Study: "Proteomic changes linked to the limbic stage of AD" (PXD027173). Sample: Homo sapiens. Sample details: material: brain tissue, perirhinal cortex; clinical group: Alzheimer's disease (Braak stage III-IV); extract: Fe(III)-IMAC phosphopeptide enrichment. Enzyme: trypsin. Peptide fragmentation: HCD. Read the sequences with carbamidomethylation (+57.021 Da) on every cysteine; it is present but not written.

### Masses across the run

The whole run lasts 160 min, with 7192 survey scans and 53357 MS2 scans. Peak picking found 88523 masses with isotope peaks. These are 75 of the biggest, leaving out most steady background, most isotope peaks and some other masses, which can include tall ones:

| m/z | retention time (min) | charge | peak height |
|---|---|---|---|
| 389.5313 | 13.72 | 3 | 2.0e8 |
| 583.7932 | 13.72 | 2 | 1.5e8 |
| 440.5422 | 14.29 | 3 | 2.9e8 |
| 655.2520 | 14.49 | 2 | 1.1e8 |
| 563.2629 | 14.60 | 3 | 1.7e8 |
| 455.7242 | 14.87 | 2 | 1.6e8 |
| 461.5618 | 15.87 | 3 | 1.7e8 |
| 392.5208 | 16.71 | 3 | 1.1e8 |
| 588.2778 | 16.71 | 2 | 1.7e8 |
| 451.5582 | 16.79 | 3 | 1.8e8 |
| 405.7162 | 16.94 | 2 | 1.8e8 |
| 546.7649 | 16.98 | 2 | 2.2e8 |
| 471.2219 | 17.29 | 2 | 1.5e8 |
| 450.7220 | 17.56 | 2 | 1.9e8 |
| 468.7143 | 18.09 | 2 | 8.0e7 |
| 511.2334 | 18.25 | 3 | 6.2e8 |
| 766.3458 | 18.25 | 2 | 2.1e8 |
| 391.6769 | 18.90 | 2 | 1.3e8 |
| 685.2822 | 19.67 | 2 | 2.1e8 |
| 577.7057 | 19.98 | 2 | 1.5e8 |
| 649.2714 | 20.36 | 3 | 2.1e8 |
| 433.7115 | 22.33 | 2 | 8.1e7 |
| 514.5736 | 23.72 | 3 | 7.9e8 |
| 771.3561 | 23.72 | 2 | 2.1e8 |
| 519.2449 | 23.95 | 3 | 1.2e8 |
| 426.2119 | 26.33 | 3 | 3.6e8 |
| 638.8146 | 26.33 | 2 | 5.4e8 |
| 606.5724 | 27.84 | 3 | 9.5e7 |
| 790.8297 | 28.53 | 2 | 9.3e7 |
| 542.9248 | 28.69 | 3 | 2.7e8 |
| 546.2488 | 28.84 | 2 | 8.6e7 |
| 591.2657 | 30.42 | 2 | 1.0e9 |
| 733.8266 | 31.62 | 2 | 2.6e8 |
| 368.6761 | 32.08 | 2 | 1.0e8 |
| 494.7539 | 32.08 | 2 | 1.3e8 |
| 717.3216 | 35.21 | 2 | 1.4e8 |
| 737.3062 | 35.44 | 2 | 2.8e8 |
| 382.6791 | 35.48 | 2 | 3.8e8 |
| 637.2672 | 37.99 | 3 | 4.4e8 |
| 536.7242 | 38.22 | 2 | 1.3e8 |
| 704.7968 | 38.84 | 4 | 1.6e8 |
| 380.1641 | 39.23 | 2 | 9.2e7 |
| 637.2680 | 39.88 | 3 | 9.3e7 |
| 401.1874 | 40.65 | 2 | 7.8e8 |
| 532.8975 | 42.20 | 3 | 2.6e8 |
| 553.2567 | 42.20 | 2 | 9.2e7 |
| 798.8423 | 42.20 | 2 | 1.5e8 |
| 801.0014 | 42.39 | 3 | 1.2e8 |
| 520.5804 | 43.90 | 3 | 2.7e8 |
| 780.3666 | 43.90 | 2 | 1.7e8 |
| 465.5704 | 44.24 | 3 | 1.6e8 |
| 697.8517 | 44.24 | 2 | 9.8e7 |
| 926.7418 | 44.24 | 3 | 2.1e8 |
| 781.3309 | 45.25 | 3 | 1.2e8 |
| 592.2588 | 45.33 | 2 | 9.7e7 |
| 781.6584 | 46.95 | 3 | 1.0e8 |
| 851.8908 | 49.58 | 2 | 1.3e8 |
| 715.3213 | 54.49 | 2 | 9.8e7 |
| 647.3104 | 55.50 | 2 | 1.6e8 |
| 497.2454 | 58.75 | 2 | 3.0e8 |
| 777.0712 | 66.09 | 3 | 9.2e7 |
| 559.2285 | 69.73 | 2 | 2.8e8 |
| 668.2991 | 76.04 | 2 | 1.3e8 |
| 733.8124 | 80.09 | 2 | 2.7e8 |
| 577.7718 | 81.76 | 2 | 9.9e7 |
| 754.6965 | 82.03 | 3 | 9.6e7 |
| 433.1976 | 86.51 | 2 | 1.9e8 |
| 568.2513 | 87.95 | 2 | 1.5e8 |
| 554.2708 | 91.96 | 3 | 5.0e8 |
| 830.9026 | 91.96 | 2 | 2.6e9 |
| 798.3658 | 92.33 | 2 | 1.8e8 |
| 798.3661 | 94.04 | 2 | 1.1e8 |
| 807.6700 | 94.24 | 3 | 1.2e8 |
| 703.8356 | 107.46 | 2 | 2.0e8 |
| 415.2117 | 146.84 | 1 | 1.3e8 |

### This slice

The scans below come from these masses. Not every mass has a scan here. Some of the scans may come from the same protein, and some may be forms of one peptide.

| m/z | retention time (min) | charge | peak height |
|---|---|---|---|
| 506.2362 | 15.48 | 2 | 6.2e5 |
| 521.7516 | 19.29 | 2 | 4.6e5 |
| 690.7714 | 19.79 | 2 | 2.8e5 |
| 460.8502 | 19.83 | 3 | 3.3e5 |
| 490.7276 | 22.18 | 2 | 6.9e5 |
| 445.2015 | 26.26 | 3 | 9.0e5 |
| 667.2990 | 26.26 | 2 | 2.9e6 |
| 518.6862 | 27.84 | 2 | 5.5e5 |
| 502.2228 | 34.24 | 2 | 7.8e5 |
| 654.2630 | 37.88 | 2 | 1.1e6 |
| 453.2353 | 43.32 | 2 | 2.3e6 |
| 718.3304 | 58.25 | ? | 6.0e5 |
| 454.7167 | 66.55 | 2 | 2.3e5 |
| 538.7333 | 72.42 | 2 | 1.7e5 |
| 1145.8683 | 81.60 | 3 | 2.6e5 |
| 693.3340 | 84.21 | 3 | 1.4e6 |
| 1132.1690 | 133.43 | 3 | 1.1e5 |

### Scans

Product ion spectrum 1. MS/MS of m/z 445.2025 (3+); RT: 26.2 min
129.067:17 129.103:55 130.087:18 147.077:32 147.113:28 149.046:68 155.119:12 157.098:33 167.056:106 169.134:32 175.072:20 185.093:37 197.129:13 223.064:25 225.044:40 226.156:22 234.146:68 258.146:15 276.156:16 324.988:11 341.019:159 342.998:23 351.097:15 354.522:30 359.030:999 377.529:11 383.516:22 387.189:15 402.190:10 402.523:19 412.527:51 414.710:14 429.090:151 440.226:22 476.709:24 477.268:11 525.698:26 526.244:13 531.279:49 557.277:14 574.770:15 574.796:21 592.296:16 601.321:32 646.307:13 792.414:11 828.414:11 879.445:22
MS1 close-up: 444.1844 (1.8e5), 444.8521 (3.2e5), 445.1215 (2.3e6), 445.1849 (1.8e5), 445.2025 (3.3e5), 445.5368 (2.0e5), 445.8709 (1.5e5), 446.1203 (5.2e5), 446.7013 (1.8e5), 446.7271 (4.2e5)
Labelled peaks:
147.11	y1
234.15	y2
477.27	y4
592.30	y5
792.41	y7
879.45	y8
440.23	y8++
175.07	b2
129.10	y1-H2O
130.09	y1-NH3
531.28	y10-H3PO4++
574.80	y11-H3PO4++
147.08	a2
ID: SSS[+79.9663]ISSIDKDSK [highly likely]
Protein: Syntaxin-binding protein 5-like (STXBP5L, Q9Y2K9)

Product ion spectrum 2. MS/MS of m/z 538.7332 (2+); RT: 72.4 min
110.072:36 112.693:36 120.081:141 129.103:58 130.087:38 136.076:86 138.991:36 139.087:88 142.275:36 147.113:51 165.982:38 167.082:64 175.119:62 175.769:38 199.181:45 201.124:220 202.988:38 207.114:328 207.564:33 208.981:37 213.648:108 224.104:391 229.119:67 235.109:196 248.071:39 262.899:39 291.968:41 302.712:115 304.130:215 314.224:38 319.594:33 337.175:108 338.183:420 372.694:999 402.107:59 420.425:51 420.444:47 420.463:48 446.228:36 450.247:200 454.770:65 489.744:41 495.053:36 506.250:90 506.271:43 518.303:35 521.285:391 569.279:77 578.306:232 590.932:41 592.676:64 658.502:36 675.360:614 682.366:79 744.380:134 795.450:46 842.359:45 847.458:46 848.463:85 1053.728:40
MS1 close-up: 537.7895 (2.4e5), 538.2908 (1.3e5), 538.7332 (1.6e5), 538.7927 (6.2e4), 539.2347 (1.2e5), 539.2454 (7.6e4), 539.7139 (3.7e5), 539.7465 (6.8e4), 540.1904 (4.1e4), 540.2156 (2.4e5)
Labelled peaks: none made
ID: not identified

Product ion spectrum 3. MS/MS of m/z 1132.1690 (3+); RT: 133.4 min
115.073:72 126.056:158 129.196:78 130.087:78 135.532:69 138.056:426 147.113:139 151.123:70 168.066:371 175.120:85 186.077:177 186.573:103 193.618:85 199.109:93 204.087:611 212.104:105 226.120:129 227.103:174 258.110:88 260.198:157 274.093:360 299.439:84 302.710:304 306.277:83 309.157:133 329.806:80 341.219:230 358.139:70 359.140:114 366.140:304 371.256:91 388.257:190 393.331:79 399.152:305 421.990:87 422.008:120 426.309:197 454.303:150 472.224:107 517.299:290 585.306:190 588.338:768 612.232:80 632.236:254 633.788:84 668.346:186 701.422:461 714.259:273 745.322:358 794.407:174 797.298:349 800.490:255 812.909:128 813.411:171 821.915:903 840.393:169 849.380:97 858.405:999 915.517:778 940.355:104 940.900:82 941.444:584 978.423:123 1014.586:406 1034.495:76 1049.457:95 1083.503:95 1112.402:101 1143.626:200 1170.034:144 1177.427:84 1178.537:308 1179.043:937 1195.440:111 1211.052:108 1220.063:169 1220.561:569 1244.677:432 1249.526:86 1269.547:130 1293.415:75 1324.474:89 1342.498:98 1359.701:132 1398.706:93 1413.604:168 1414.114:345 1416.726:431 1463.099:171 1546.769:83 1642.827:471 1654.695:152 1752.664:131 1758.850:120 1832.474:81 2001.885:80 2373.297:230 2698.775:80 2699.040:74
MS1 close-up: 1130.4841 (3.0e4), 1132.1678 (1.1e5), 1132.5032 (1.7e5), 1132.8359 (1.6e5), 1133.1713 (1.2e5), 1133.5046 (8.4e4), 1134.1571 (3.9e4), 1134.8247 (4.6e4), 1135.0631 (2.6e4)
Labelled peaks:
147.11	y1
260.20	y2
388.26	y3
517.30	y4
588.34	y5
701.42	y6
800.49	y7
915.52	y8
1014.59	y9
1143.63	y10
1244.68	y11
1359.70	y12
1416.73	y13
1642.83	y15
821.92	y15++
1178.54	y21++
632.24	b6
745.32	b7
858.41	b8
1752.66	b15
130.09	y1-NH3
1398.71	y13-H2O
812.91	y15-H2O++
1170.03	y21-NH3++
1220.06	y22-H3PO4++
794.41	b8-CH4SO
840.39	b8-H2O
941.44	b9-H3PO4
1654.70	b15-H3PO4
199.11	int. PE-CO
212.10	int. PN
226.12	int. PQ
227.10	int. PE
258.11	int. QE
359.14	int. PNM[+15.9949]
399.15	int. DPEG
472.22	int. PNM[+15.9949]L
585.31	int. PNM[+15.9949]LL
714.26	int. PQEEDD
813.41	y15-H2O++ M+1
ID: ASDPNM[+15.9949]LLT[+79.9663]PQEEDDPEGDTEVDVIAEQLK [almost certain]
Protein: DmX-like protein 2 (DMXL2, Q8TDJ6)

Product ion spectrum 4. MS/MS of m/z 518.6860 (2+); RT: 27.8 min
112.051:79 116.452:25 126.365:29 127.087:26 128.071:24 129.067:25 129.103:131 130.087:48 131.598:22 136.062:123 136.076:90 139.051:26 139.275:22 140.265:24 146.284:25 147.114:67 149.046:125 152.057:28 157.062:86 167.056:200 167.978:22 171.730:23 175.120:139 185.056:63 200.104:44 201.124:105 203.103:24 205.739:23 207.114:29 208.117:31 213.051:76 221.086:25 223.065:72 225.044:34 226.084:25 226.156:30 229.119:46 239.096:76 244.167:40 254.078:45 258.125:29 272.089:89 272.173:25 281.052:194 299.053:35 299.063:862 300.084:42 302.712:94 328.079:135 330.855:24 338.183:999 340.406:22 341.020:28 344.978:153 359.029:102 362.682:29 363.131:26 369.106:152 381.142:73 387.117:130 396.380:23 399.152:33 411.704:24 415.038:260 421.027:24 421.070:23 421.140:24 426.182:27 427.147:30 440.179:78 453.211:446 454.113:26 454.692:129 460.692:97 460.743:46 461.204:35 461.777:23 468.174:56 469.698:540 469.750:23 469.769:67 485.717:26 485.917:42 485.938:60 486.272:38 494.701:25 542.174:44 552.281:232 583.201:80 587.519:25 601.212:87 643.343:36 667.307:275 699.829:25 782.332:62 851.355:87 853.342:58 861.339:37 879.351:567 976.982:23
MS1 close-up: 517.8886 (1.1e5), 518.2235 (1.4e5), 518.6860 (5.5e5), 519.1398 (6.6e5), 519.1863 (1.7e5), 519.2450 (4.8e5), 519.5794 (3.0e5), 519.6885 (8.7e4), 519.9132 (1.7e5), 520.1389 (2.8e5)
Labelled peaks:
175.12	y1
338.18	y2
453.21	y3
552.28	y4
667.31	y5
782.33	y6
851.36	y7-H3PO4
426.18	y7-H3PO4++
157.06	b2-H3PO4
272.09	b3-H3PO4
387.12	b4-H3PO4
601.21	b6-H3PO4
469.70	parent-H3PO4++
136.08	imm Y
ID: SS[+79.9663]DDVDYR [highly likely] / S[+79.9663]SDDVDYR [less likely]
These differ only in where the modification sits.
Protein: DmX-like protein 2 (DMXL2, Q8TDJ6)

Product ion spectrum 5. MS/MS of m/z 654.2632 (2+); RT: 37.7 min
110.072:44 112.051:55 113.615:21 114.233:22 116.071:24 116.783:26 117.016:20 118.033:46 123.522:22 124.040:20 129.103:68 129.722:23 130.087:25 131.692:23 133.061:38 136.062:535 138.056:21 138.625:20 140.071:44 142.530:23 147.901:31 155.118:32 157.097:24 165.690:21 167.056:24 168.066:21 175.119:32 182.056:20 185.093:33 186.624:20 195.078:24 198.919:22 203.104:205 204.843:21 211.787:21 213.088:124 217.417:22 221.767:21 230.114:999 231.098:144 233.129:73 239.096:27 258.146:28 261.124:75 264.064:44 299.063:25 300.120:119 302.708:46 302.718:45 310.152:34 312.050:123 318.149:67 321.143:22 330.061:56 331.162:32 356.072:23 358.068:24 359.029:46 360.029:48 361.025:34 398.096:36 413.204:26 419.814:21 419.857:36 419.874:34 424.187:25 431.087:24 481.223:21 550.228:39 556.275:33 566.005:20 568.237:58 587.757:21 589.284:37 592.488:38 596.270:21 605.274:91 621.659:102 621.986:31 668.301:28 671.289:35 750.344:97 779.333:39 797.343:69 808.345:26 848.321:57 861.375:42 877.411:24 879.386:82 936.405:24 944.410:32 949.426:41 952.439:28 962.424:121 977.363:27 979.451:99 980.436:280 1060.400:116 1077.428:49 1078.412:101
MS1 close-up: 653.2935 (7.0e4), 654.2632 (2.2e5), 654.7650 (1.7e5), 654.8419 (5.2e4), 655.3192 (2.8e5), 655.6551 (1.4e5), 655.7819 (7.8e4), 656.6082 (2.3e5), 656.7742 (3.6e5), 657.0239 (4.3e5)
Labelled peaks:
133.06	y1
230.11	y2
331.16	y3
668.30	y6
797.34	y7
1077.43	y9
231.10	b2
398.10	b3
977.36	b8
1078.41	b9
261.12	y5-H2O++
779.33	y7-H2O
979.45	y9-H3PO4
213.09	b2-H2O
300.12	b3-H3PO4
413.20	b4-H3PO4
671.29	b6-H3PO4
808.35	b7-H3PO4
879.39	b8-H3PO4
980.44	b9-H3PO4
1060.40	b9-H2O
203.10	a2
605.27	parent-H3PO4++
310.15	int. HAT
110.07	imm H
ID: TES[+79.9663]IEEHATPN [almost certain]
Protein: DmX-like protein 2 (DMXL2, Q8TDJ6)

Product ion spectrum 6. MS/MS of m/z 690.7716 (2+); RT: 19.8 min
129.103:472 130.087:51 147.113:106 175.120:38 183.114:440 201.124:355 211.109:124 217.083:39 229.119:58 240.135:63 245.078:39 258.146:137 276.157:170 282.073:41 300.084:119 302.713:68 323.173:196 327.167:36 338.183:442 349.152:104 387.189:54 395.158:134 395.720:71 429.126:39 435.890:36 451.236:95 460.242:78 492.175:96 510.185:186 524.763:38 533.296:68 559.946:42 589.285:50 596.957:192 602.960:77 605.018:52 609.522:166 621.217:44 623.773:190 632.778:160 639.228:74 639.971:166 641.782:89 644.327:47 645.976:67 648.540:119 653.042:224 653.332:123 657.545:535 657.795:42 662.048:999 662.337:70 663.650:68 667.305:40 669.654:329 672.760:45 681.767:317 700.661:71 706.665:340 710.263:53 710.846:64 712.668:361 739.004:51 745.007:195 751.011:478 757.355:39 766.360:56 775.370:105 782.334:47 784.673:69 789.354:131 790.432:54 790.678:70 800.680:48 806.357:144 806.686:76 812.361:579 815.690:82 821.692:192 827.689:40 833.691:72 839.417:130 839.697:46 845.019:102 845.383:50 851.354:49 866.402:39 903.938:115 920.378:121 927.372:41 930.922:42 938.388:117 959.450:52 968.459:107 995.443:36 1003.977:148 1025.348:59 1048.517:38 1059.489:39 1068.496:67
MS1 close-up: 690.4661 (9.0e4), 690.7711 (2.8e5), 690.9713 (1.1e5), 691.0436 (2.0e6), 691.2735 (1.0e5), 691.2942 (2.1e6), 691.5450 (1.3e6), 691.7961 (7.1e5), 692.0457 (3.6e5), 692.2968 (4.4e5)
Compared with scan 4, the neutral mass is about 344.17 Da heavier. Recurring here: scan 4's y1, y2, y5 and y6.
Labelled peaks:
175.12	y1
338.18	y2
667.31	y5
782.33	y6
217.08	b2
851.35	y7-H2O
938.39	y8-H3PO4
327.17	b3-H2O
1025.35	b9-H2O
641.78	parent-H3PO4++
681.77	parent-H2O++
ID: ESKS[+79.9663]SDDVDYR [more likely than not] / ESKSS[+79.9663]DDVDYR [less likely]
These differ only in where the modification sits.
Protein: DmX-like protein 2 (DMXL2, Q8TDJ6)

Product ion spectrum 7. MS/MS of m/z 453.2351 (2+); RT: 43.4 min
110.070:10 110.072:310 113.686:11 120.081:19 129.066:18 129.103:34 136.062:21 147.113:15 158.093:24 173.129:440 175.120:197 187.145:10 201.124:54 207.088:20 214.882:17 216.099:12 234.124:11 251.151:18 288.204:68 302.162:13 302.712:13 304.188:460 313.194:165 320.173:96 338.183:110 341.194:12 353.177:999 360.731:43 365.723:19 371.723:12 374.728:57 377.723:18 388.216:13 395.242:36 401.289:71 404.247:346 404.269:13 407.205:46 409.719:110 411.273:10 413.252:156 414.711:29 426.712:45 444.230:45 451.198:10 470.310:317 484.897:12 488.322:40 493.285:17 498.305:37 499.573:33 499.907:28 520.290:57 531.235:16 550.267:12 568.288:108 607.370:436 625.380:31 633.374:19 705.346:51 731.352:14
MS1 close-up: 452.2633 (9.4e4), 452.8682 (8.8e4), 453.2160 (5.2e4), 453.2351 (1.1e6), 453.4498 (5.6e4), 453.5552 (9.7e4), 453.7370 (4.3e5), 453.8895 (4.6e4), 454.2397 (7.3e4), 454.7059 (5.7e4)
Labelled peaks:
175.12	y1
288.20	y2
401.29	y3
568.29	y4
705.35	y5
353.18	y5++
409.72	y6++
201.12	b2
338.18	b3
731.35	b6
158.09	y1-NH3
470.31	y4-H3PO4
607.37	y5-H3PO4
304.19	y5-H3PO4++
360.73	y6-H3PO4++
320.17	b3-H2O
407.21	b4-H3PO4
520.29	b5-H3PO4
633.37	b6-H3PO4
173.13	a2
404.25	parent-H3PO4++
444.23	parent-H2O++
251.15	int. LH
531.24	int. LHS[+79.9663]I
110.07	imm H
ID: SLHS[+79.9663]IIR [almost certain]
Protein: Tubulin--tyrosine ligase-like protein 12 (TTLL12, Q14166)

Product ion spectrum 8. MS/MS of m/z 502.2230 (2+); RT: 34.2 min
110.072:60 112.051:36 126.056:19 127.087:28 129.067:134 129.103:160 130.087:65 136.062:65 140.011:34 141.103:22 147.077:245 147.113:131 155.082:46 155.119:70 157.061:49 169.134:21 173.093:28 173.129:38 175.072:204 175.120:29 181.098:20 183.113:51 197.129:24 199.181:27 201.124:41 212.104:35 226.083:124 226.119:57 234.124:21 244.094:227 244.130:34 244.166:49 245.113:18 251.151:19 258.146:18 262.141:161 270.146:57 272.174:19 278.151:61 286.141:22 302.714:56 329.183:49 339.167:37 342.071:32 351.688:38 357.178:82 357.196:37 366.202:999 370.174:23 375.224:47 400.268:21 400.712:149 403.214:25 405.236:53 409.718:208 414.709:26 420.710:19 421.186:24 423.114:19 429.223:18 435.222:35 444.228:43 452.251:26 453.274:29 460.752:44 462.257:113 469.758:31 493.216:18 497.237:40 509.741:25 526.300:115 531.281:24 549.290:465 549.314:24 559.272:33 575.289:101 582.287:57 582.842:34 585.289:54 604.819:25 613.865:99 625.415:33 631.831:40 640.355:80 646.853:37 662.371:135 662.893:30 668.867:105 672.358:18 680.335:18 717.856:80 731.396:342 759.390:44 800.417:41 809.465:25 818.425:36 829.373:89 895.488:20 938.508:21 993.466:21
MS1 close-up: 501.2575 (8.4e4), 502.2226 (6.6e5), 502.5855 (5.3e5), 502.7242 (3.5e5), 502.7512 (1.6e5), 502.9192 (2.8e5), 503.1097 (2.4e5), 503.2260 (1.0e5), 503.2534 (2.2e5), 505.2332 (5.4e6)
Relative to scan 1, the neutral mass is about 330.15 Da lighter. The peaks in common include that scan's b2 and y1. Shifted by that mass: that scan's y5 to 262.14 (y2 here), y7 to 462.26 (y4 here), y8 to 549.29 (y5 here).
Labelled peaks:
147.11	y1
262.14	y2
375.22	y3
462.26	y4
549.29	y5
662.37	y6
829.37	y7
175.07	b2
342.07	b3
129.10	y1-H2O
130.09	y1-NH3
244.13	y2-H2O
245.11	y2-NH3
531.28	y5-H2O
731.40	y7-H3PO4
366.20	y7-H3PO4++
818.43	y8-H3PO4
409.72	y8-H3PO4++
157.06	b2-H2O
244.09	b3-H3PO4
357.18	b4-H3PO4
147.08	a2
493.22	parent-H2O++
173.13	int. IS-CO
183.11	int. IS-H2O
201.12	int. IS
ID: SSS[+79.9663]ISSIDK [almost certain]
Protein: Syntaxin-binding protein 5-like (STXBP5L, Q9Y2K9)

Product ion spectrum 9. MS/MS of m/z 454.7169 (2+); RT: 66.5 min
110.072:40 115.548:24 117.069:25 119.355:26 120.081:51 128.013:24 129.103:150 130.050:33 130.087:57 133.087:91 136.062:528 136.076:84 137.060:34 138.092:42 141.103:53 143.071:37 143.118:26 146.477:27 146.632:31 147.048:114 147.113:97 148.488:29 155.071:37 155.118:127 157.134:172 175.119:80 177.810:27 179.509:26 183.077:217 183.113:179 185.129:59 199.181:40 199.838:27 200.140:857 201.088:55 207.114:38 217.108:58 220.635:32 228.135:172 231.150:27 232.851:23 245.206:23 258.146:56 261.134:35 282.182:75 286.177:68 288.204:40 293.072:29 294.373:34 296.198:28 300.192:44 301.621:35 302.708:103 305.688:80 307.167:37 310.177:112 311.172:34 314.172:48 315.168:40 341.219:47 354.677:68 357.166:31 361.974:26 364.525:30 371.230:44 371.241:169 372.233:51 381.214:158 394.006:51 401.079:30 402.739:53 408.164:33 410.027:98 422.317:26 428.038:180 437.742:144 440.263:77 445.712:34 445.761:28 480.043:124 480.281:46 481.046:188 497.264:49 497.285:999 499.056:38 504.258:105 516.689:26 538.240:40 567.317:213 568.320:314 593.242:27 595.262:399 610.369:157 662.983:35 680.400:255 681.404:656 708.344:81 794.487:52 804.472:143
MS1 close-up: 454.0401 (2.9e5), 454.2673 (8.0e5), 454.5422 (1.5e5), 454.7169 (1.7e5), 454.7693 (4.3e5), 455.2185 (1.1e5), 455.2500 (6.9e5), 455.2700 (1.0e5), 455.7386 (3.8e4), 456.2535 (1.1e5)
Labelled peaks:
175.12	y1
371.24	y3
538.24	y4
595.26	y5
708.34	y6
354.68	y6++
130.05	b1
201.09	b2
314.17	b3
440.26	y4-H3PO4
220.64	y4-H3PO4++
497.29	y5-H3PO4
610.37	y6-H3PO4
305.69	y6-H3PO4++
681.40	y7-H3PO4
183.08	b2-H2O
286.18	a3
445.71	parent-H2O++
ID: [+42.0106]-SALGS[+79.9663]PVR [almost certain]
Protein: Ras-related protein Rab-40B (RAB40B, Q12829)

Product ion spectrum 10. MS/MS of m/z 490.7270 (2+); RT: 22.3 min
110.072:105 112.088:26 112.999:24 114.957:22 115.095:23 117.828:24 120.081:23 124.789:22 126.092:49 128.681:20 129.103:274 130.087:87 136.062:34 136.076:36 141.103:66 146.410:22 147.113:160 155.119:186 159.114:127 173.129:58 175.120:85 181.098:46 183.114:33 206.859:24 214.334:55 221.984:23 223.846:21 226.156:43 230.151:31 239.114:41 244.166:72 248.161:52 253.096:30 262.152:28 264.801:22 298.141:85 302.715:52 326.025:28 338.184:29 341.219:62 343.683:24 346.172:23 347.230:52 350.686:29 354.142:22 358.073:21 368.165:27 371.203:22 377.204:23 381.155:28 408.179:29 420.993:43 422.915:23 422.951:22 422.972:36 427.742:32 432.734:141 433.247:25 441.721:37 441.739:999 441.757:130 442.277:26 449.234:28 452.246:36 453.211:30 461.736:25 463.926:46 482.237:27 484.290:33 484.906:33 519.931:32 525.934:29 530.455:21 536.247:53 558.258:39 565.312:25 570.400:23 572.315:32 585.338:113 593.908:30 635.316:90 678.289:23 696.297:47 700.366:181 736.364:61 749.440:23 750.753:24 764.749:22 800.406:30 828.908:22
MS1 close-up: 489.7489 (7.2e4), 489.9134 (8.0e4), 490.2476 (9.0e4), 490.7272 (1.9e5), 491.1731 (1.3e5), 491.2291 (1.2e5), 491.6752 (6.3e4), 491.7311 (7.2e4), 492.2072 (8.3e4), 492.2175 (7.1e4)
Labelled peaks:
147.11	y1
248.16	y2
347.23	y3
484.29	y4
585.34	y5
700.37	y6
350.69	y6++
129.10	y1-H2O
130.09	y1-NH3
230.15	y2-H2O
183.11	b2-H3PO4
298.14	b3-H3PO4
536.25	b5-H3PO4
635.32	b6-H3PO4
736.36	b7-H3PO4
253.10	a2
441.74	parent-H3PO4++
239.11	int. TH
338.18	int. THV
354.14	int. DTH
453.21	int. DTHV
110.07	imm H
ID: S[+79.9663]LDTHVTK [almost certain]
Protein: Tubulin--tyrosine ligase-like protein 12 (TTLL12, Q14166)

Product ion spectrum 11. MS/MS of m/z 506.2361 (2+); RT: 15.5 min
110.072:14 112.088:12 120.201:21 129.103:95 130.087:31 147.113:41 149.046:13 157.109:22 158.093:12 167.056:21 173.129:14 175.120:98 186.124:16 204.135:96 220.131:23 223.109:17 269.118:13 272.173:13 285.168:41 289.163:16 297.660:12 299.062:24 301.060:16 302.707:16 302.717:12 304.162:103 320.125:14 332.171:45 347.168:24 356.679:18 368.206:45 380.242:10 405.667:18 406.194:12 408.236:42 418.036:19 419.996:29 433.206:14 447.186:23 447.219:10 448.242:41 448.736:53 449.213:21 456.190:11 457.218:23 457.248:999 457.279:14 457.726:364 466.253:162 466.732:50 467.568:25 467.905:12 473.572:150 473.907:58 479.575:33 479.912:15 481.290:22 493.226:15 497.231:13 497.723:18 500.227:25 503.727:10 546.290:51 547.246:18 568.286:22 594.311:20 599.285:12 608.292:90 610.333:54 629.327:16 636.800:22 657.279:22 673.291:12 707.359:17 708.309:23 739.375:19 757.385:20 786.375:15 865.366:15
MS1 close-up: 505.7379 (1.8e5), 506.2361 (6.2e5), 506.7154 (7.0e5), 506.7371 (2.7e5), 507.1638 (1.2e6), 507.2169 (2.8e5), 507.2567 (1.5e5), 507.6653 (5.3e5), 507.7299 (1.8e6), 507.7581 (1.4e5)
Labelled peaks:
175.12	y1
304.16	y2
433.21	y3
546.29	y4
285.17	b2
708.31	b5
157.11	y1-H2O
158.09	y1-NH3
629.33	y5-H3PO4
757.39	y6-H3PO4
368.21	b3-H3PO4
481.29	b4-H3PO4
610.33	b5-H3PO4
739.38	b6-H3PO4
457.25	parent-H3PO4++
497.23	parent-H2O++
497.72	parent-NH3++
112.09	imm R-NH3
ID: RQT[+79.9663]IEER [almost certain]
Protein: Eukaryotic translation initiation factor 3 subunit A (EIF3A, Q14152)

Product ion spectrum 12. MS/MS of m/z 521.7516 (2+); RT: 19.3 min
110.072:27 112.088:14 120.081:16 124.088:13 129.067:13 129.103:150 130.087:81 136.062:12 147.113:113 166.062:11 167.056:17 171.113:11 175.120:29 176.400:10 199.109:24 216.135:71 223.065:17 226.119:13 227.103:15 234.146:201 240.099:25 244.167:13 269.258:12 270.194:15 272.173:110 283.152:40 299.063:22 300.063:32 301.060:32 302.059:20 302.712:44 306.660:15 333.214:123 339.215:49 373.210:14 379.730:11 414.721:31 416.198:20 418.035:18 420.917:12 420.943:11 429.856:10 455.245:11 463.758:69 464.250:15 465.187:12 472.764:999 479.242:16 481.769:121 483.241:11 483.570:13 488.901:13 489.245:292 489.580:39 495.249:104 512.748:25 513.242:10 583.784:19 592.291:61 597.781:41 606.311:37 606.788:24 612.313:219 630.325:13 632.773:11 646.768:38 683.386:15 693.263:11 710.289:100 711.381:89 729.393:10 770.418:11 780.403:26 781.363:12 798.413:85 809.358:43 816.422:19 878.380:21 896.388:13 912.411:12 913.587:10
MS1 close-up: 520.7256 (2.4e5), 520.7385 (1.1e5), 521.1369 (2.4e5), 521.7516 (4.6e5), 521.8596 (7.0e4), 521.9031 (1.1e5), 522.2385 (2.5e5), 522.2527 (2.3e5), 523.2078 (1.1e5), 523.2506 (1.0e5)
Labelled peaks:
147.11	y1
234.15	y2
333.21	y3
606.31	y6
270.19	b2
710.29	b6
809.36	b7
896.39	b8
129.10	y1-H2O
130.09	y1-NH3
216.14	y2-H2O
339.22	b3-H3PO4
612.31	b6-H3PO4
693.26	b6-NH3
306.66	b6-H3PO4++
711.38	b7-H3PO4
798.41	b8-H3PO4
878.38	b8-H2O
781.36	a7
472.76	parent-H3PO4++
512.75	parent-H2O++
513.24	parent-NH3++
112.09	imm R-NH3
ID: RLS[+79.9663]SADVSK [highly likely]
Protein: Syntaxin-binding protein 5-like (STXBP5L, Q9Y2K9)

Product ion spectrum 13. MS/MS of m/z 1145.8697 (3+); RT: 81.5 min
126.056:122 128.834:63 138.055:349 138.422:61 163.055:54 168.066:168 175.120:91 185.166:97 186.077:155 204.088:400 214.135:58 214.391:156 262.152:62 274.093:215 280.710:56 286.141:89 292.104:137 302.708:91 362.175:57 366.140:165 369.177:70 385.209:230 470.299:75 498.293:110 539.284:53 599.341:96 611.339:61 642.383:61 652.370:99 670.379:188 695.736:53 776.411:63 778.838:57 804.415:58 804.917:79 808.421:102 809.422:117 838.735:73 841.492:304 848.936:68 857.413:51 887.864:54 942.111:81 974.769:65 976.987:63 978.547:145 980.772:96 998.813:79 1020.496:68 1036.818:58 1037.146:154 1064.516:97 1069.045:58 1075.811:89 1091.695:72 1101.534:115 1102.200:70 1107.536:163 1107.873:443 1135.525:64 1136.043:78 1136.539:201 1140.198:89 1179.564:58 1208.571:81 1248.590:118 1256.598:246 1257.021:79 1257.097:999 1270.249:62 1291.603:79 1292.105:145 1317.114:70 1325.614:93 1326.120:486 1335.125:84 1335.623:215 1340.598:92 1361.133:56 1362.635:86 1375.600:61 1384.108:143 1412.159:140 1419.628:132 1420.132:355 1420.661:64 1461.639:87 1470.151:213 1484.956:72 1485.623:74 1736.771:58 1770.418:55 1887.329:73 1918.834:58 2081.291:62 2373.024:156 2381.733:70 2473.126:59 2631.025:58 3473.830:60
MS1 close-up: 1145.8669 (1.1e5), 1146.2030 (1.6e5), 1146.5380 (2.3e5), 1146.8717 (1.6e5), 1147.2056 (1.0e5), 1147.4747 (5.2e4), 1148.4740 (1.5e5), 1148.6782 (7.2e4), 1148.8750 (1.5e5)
Labelled peaks:
175.12	y1
841.49	y9
978.55	y10
611.34	y13++
804.42	y19++
976.99	y23++
1020.50	y24++
1107.54	y26++
1136.04	y27++
1179.56	y28++
1256.60	y30++
385.21	b4
498.29	b5
599.34	b6
670.38	b7
214.14	y4-NH3++
1420.66	y34-H3PO4++
652.37	b7-H2O
1412.16	b34-H3PO4++
185.17	a2
470.30	a5
642.38	a7
1140.20	parent-NH3+++
286.14	int. LDG
804.92	y19++ M+1
1136.54	y27++ M+1
ID: VLDGLTASS[+79.9663]PGSGSSSGSNSGGGAGSGSVHPAGTAGVLR [more likely than not] / VLDGLTAS[+79.9663]SPGSGSSSGSNSGGGAGSGSVHPAGTAGVLR [less likely]
These differ only in where the modification sits.
Protein: Syntaxin-binding protein 5-like (STXBP5L, Q9Y2K9)

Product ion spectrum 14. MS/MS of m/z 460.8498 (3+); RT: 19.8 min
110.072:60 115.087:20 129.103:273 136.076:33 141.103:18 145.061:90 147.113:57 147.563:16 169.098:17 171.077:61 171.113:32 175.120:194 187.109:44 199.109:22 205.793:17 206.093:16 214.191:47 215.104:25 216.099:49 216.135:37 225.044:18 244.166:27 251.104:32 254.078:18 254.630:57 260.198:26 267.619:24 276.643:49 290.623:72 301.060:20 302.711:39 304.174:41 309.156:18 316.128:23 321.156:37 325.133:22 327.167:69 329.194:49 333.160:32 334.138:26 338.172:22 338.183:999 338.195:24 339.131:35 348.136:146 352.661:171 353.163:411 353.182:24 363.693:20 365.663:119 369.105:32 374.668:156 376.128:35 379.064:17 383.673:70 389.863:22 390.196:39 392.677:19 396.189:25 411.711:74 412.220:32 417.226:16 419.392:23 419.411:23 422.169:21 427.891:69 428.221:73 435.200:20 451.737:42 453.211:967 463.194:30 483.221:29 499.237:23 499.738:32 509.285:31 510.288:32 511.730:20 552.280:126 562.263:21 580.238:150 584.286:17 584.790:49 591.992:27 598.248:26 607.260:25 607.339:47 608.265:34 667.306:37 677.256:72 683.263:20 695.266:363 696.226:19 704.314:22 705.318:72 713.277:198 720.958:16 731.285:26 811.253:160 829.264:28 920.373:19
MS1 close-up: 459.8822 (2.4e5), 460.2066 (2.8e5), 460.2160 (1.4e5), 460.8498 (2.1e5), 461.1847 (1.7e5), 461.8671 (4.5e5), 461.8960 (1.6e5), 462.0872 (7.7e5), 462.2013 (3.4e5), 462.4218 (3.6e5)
Labelled peaks:
175.12	y1
338.18	y2
453.21	y3
552.28	y4
276.64	y4++
667.31	y5
829.26	b7
321.16	y2-NH3
435.20	y3-H2O
327.17	b3-H2O
696.23	b6-H2O
731.29	b7-H3PO4
811.25	b7-H2O
136.08	imm Y
ID: ESKS[+79.9663]SDDVDYR [about even] / ESKSS[+79.9663]DDVDYR [less likely] / ES[+79.9663]KSSDDVDYR [less likely]
These differ only in where the modification sits.
Protein: DmX-like protein 2 (DMXL2, Q8TDJ6)

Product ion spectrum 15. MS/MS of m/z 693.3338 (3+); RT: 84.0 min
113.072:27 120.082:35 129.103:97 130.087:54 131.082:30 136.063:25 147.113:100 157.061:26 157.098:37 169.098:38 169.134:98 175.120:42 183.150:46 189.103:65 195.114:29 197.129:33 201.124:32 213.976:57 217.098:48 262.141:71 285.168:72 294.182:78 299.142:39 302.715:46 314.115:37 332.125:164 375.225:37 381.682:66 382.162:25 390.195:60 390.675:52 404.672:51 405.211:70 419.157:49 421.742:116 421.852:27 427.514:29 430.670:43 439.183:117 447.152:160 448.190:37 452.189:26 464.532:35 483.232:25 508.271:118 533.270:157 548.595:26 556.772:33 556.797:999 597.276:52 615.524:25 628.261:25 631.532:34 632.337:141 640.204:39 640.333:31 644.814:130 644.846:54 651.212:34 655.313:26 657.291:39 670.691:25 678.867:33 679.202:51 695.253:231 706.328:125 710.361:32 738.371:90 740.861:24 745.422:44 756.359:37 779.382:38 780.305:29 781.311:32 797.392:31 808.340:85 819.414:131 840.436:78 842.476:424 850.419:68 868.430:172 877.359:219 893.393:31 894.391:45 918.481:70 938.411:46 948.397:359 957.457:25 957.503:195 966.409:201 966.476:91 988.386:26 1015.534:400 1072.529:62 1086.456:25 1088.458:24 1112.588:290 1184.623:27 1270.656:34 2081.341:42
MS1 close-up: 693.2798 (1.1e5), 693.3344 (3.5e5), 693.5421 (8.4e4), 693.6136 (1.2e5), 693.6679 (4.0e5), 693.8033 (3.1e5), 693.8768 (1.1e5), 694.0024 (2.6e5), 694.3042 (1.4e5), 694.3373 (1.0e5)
Labelled peaks:
147.11	y1
262.14	y2
375.23	y3
706.33	y6
819.41	y7
918.48	y8
1015.53	y9
508.27	y9++
1112.59	y10
556.80	y10++
1270.66	y12
285.17	b2
695.25	b5
808.34	b6
404.67	b6++
448.19	b7++
966.41	b8
129.10	y1-H2O
130.09	y1-NH3
483.23	b4-H3PO4
597.28	b5-H3PO4
299.14	b5-H3PO4++
710.36	b6-H3PO4
797.39	b7-H3PO4
877.36	b7-H2O
439.18	b7-H2O++
868.43	b8-H3PO4
948.40	b8-H2O
938.41	a8
169.10	int. AP
169.13	int. PV-CO
195.11	int. PP
197.13	int. PV
201.12	int. IS
294.18	int. PPV
ID: RQS[+79.9663]ENISAPPVLSEDIDK [almost certain]
Protein: DmX-like protein 2 (DMXL2, Q8TDJ6)

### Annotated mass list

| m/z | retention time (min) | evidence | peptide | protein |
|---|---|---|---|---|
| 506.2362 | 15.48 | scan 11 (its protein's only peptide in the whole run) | RQT[+79.9663]IEER | EIF3A (rests on one peptide) |
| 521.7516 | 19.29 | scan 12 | RLS[+79.9663]SADVSK | STXBP5L |
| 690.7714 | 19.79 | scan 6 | ESKS[+79.9663]SDDVDYR (site uncertain) | DMXL2 |
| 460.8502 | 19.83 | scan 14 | ESKS[+79.9663]SDDVDYR (site uncertain) | DMXL2 |
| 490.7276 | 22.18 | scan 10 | S[+79.9663]LDTHVTK | TTLL12 |
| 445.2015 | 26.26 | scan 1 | SSS[+79.9663]ISSIDKDSK | STXBP5L |
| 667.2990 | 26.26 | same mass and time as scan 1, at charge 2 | SSS[+79.9663]ISSIDKDSK | STXBP5L |
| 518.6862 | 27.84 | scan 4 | SS[+79.9663]DDVDYR (site uncertain) | DMXL2 |
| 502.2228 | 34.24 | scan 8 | SSS[+79.9663]ISSIDK | STXBP5L |
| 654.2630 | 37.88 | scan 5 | TES[+79.9663]IEEHATPN | DMXL2 |
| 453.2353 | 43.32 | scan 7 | SLHS[+79.9663]IIR | TTLL12 |
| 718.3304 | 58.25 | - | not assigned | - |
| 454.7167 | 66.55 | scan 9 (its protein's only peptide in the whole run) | [+42.0106]-SALGS[+79.9663]PVR | RAB40B (rests on one peptide) |
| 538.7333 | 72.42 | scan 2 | not assigned | - |
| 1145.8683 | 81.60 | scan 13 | VLDGLTASS[+79.9663]PGSGSSSGSNSGGGAGSGSVHPAGTAGVLR (site uncertain) | STXBP5L |
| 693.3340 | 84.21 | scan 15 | RQS[+79.9663]ENISAPPVLSEDIDK | DMXL2 |
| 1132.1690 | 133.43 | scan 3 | ASDPNM[+15.9949]LLT[+79.9663]PQEEDDPEGDTEVDVIAEQLK | DMXL2 |

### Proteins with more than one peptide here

- Scans 1, 8, 12 and 13: 4 peptides of Syntaxin-binding protein 5-like (STXBP5L, Q9Y2K9). These scans cover residues 9-47, 769-777 and 818-829 of its 1186 residues.
- Scans 3, 4, 5, 6, 14 and 15: 5 peptides of DmX-like protein 2 (DMXL2, Q8TDJ6). These scans cover residues 2014-2043, 2303-2313, 2397-2414 and 2708-2718 of its 3036 residues.
- Scans 7 and 10: 2 peptides of Tubulin--tyrosine ligase-like protein 12 (TTLL12, Q14166). These scans cover residues 426-440 of its 644 residues.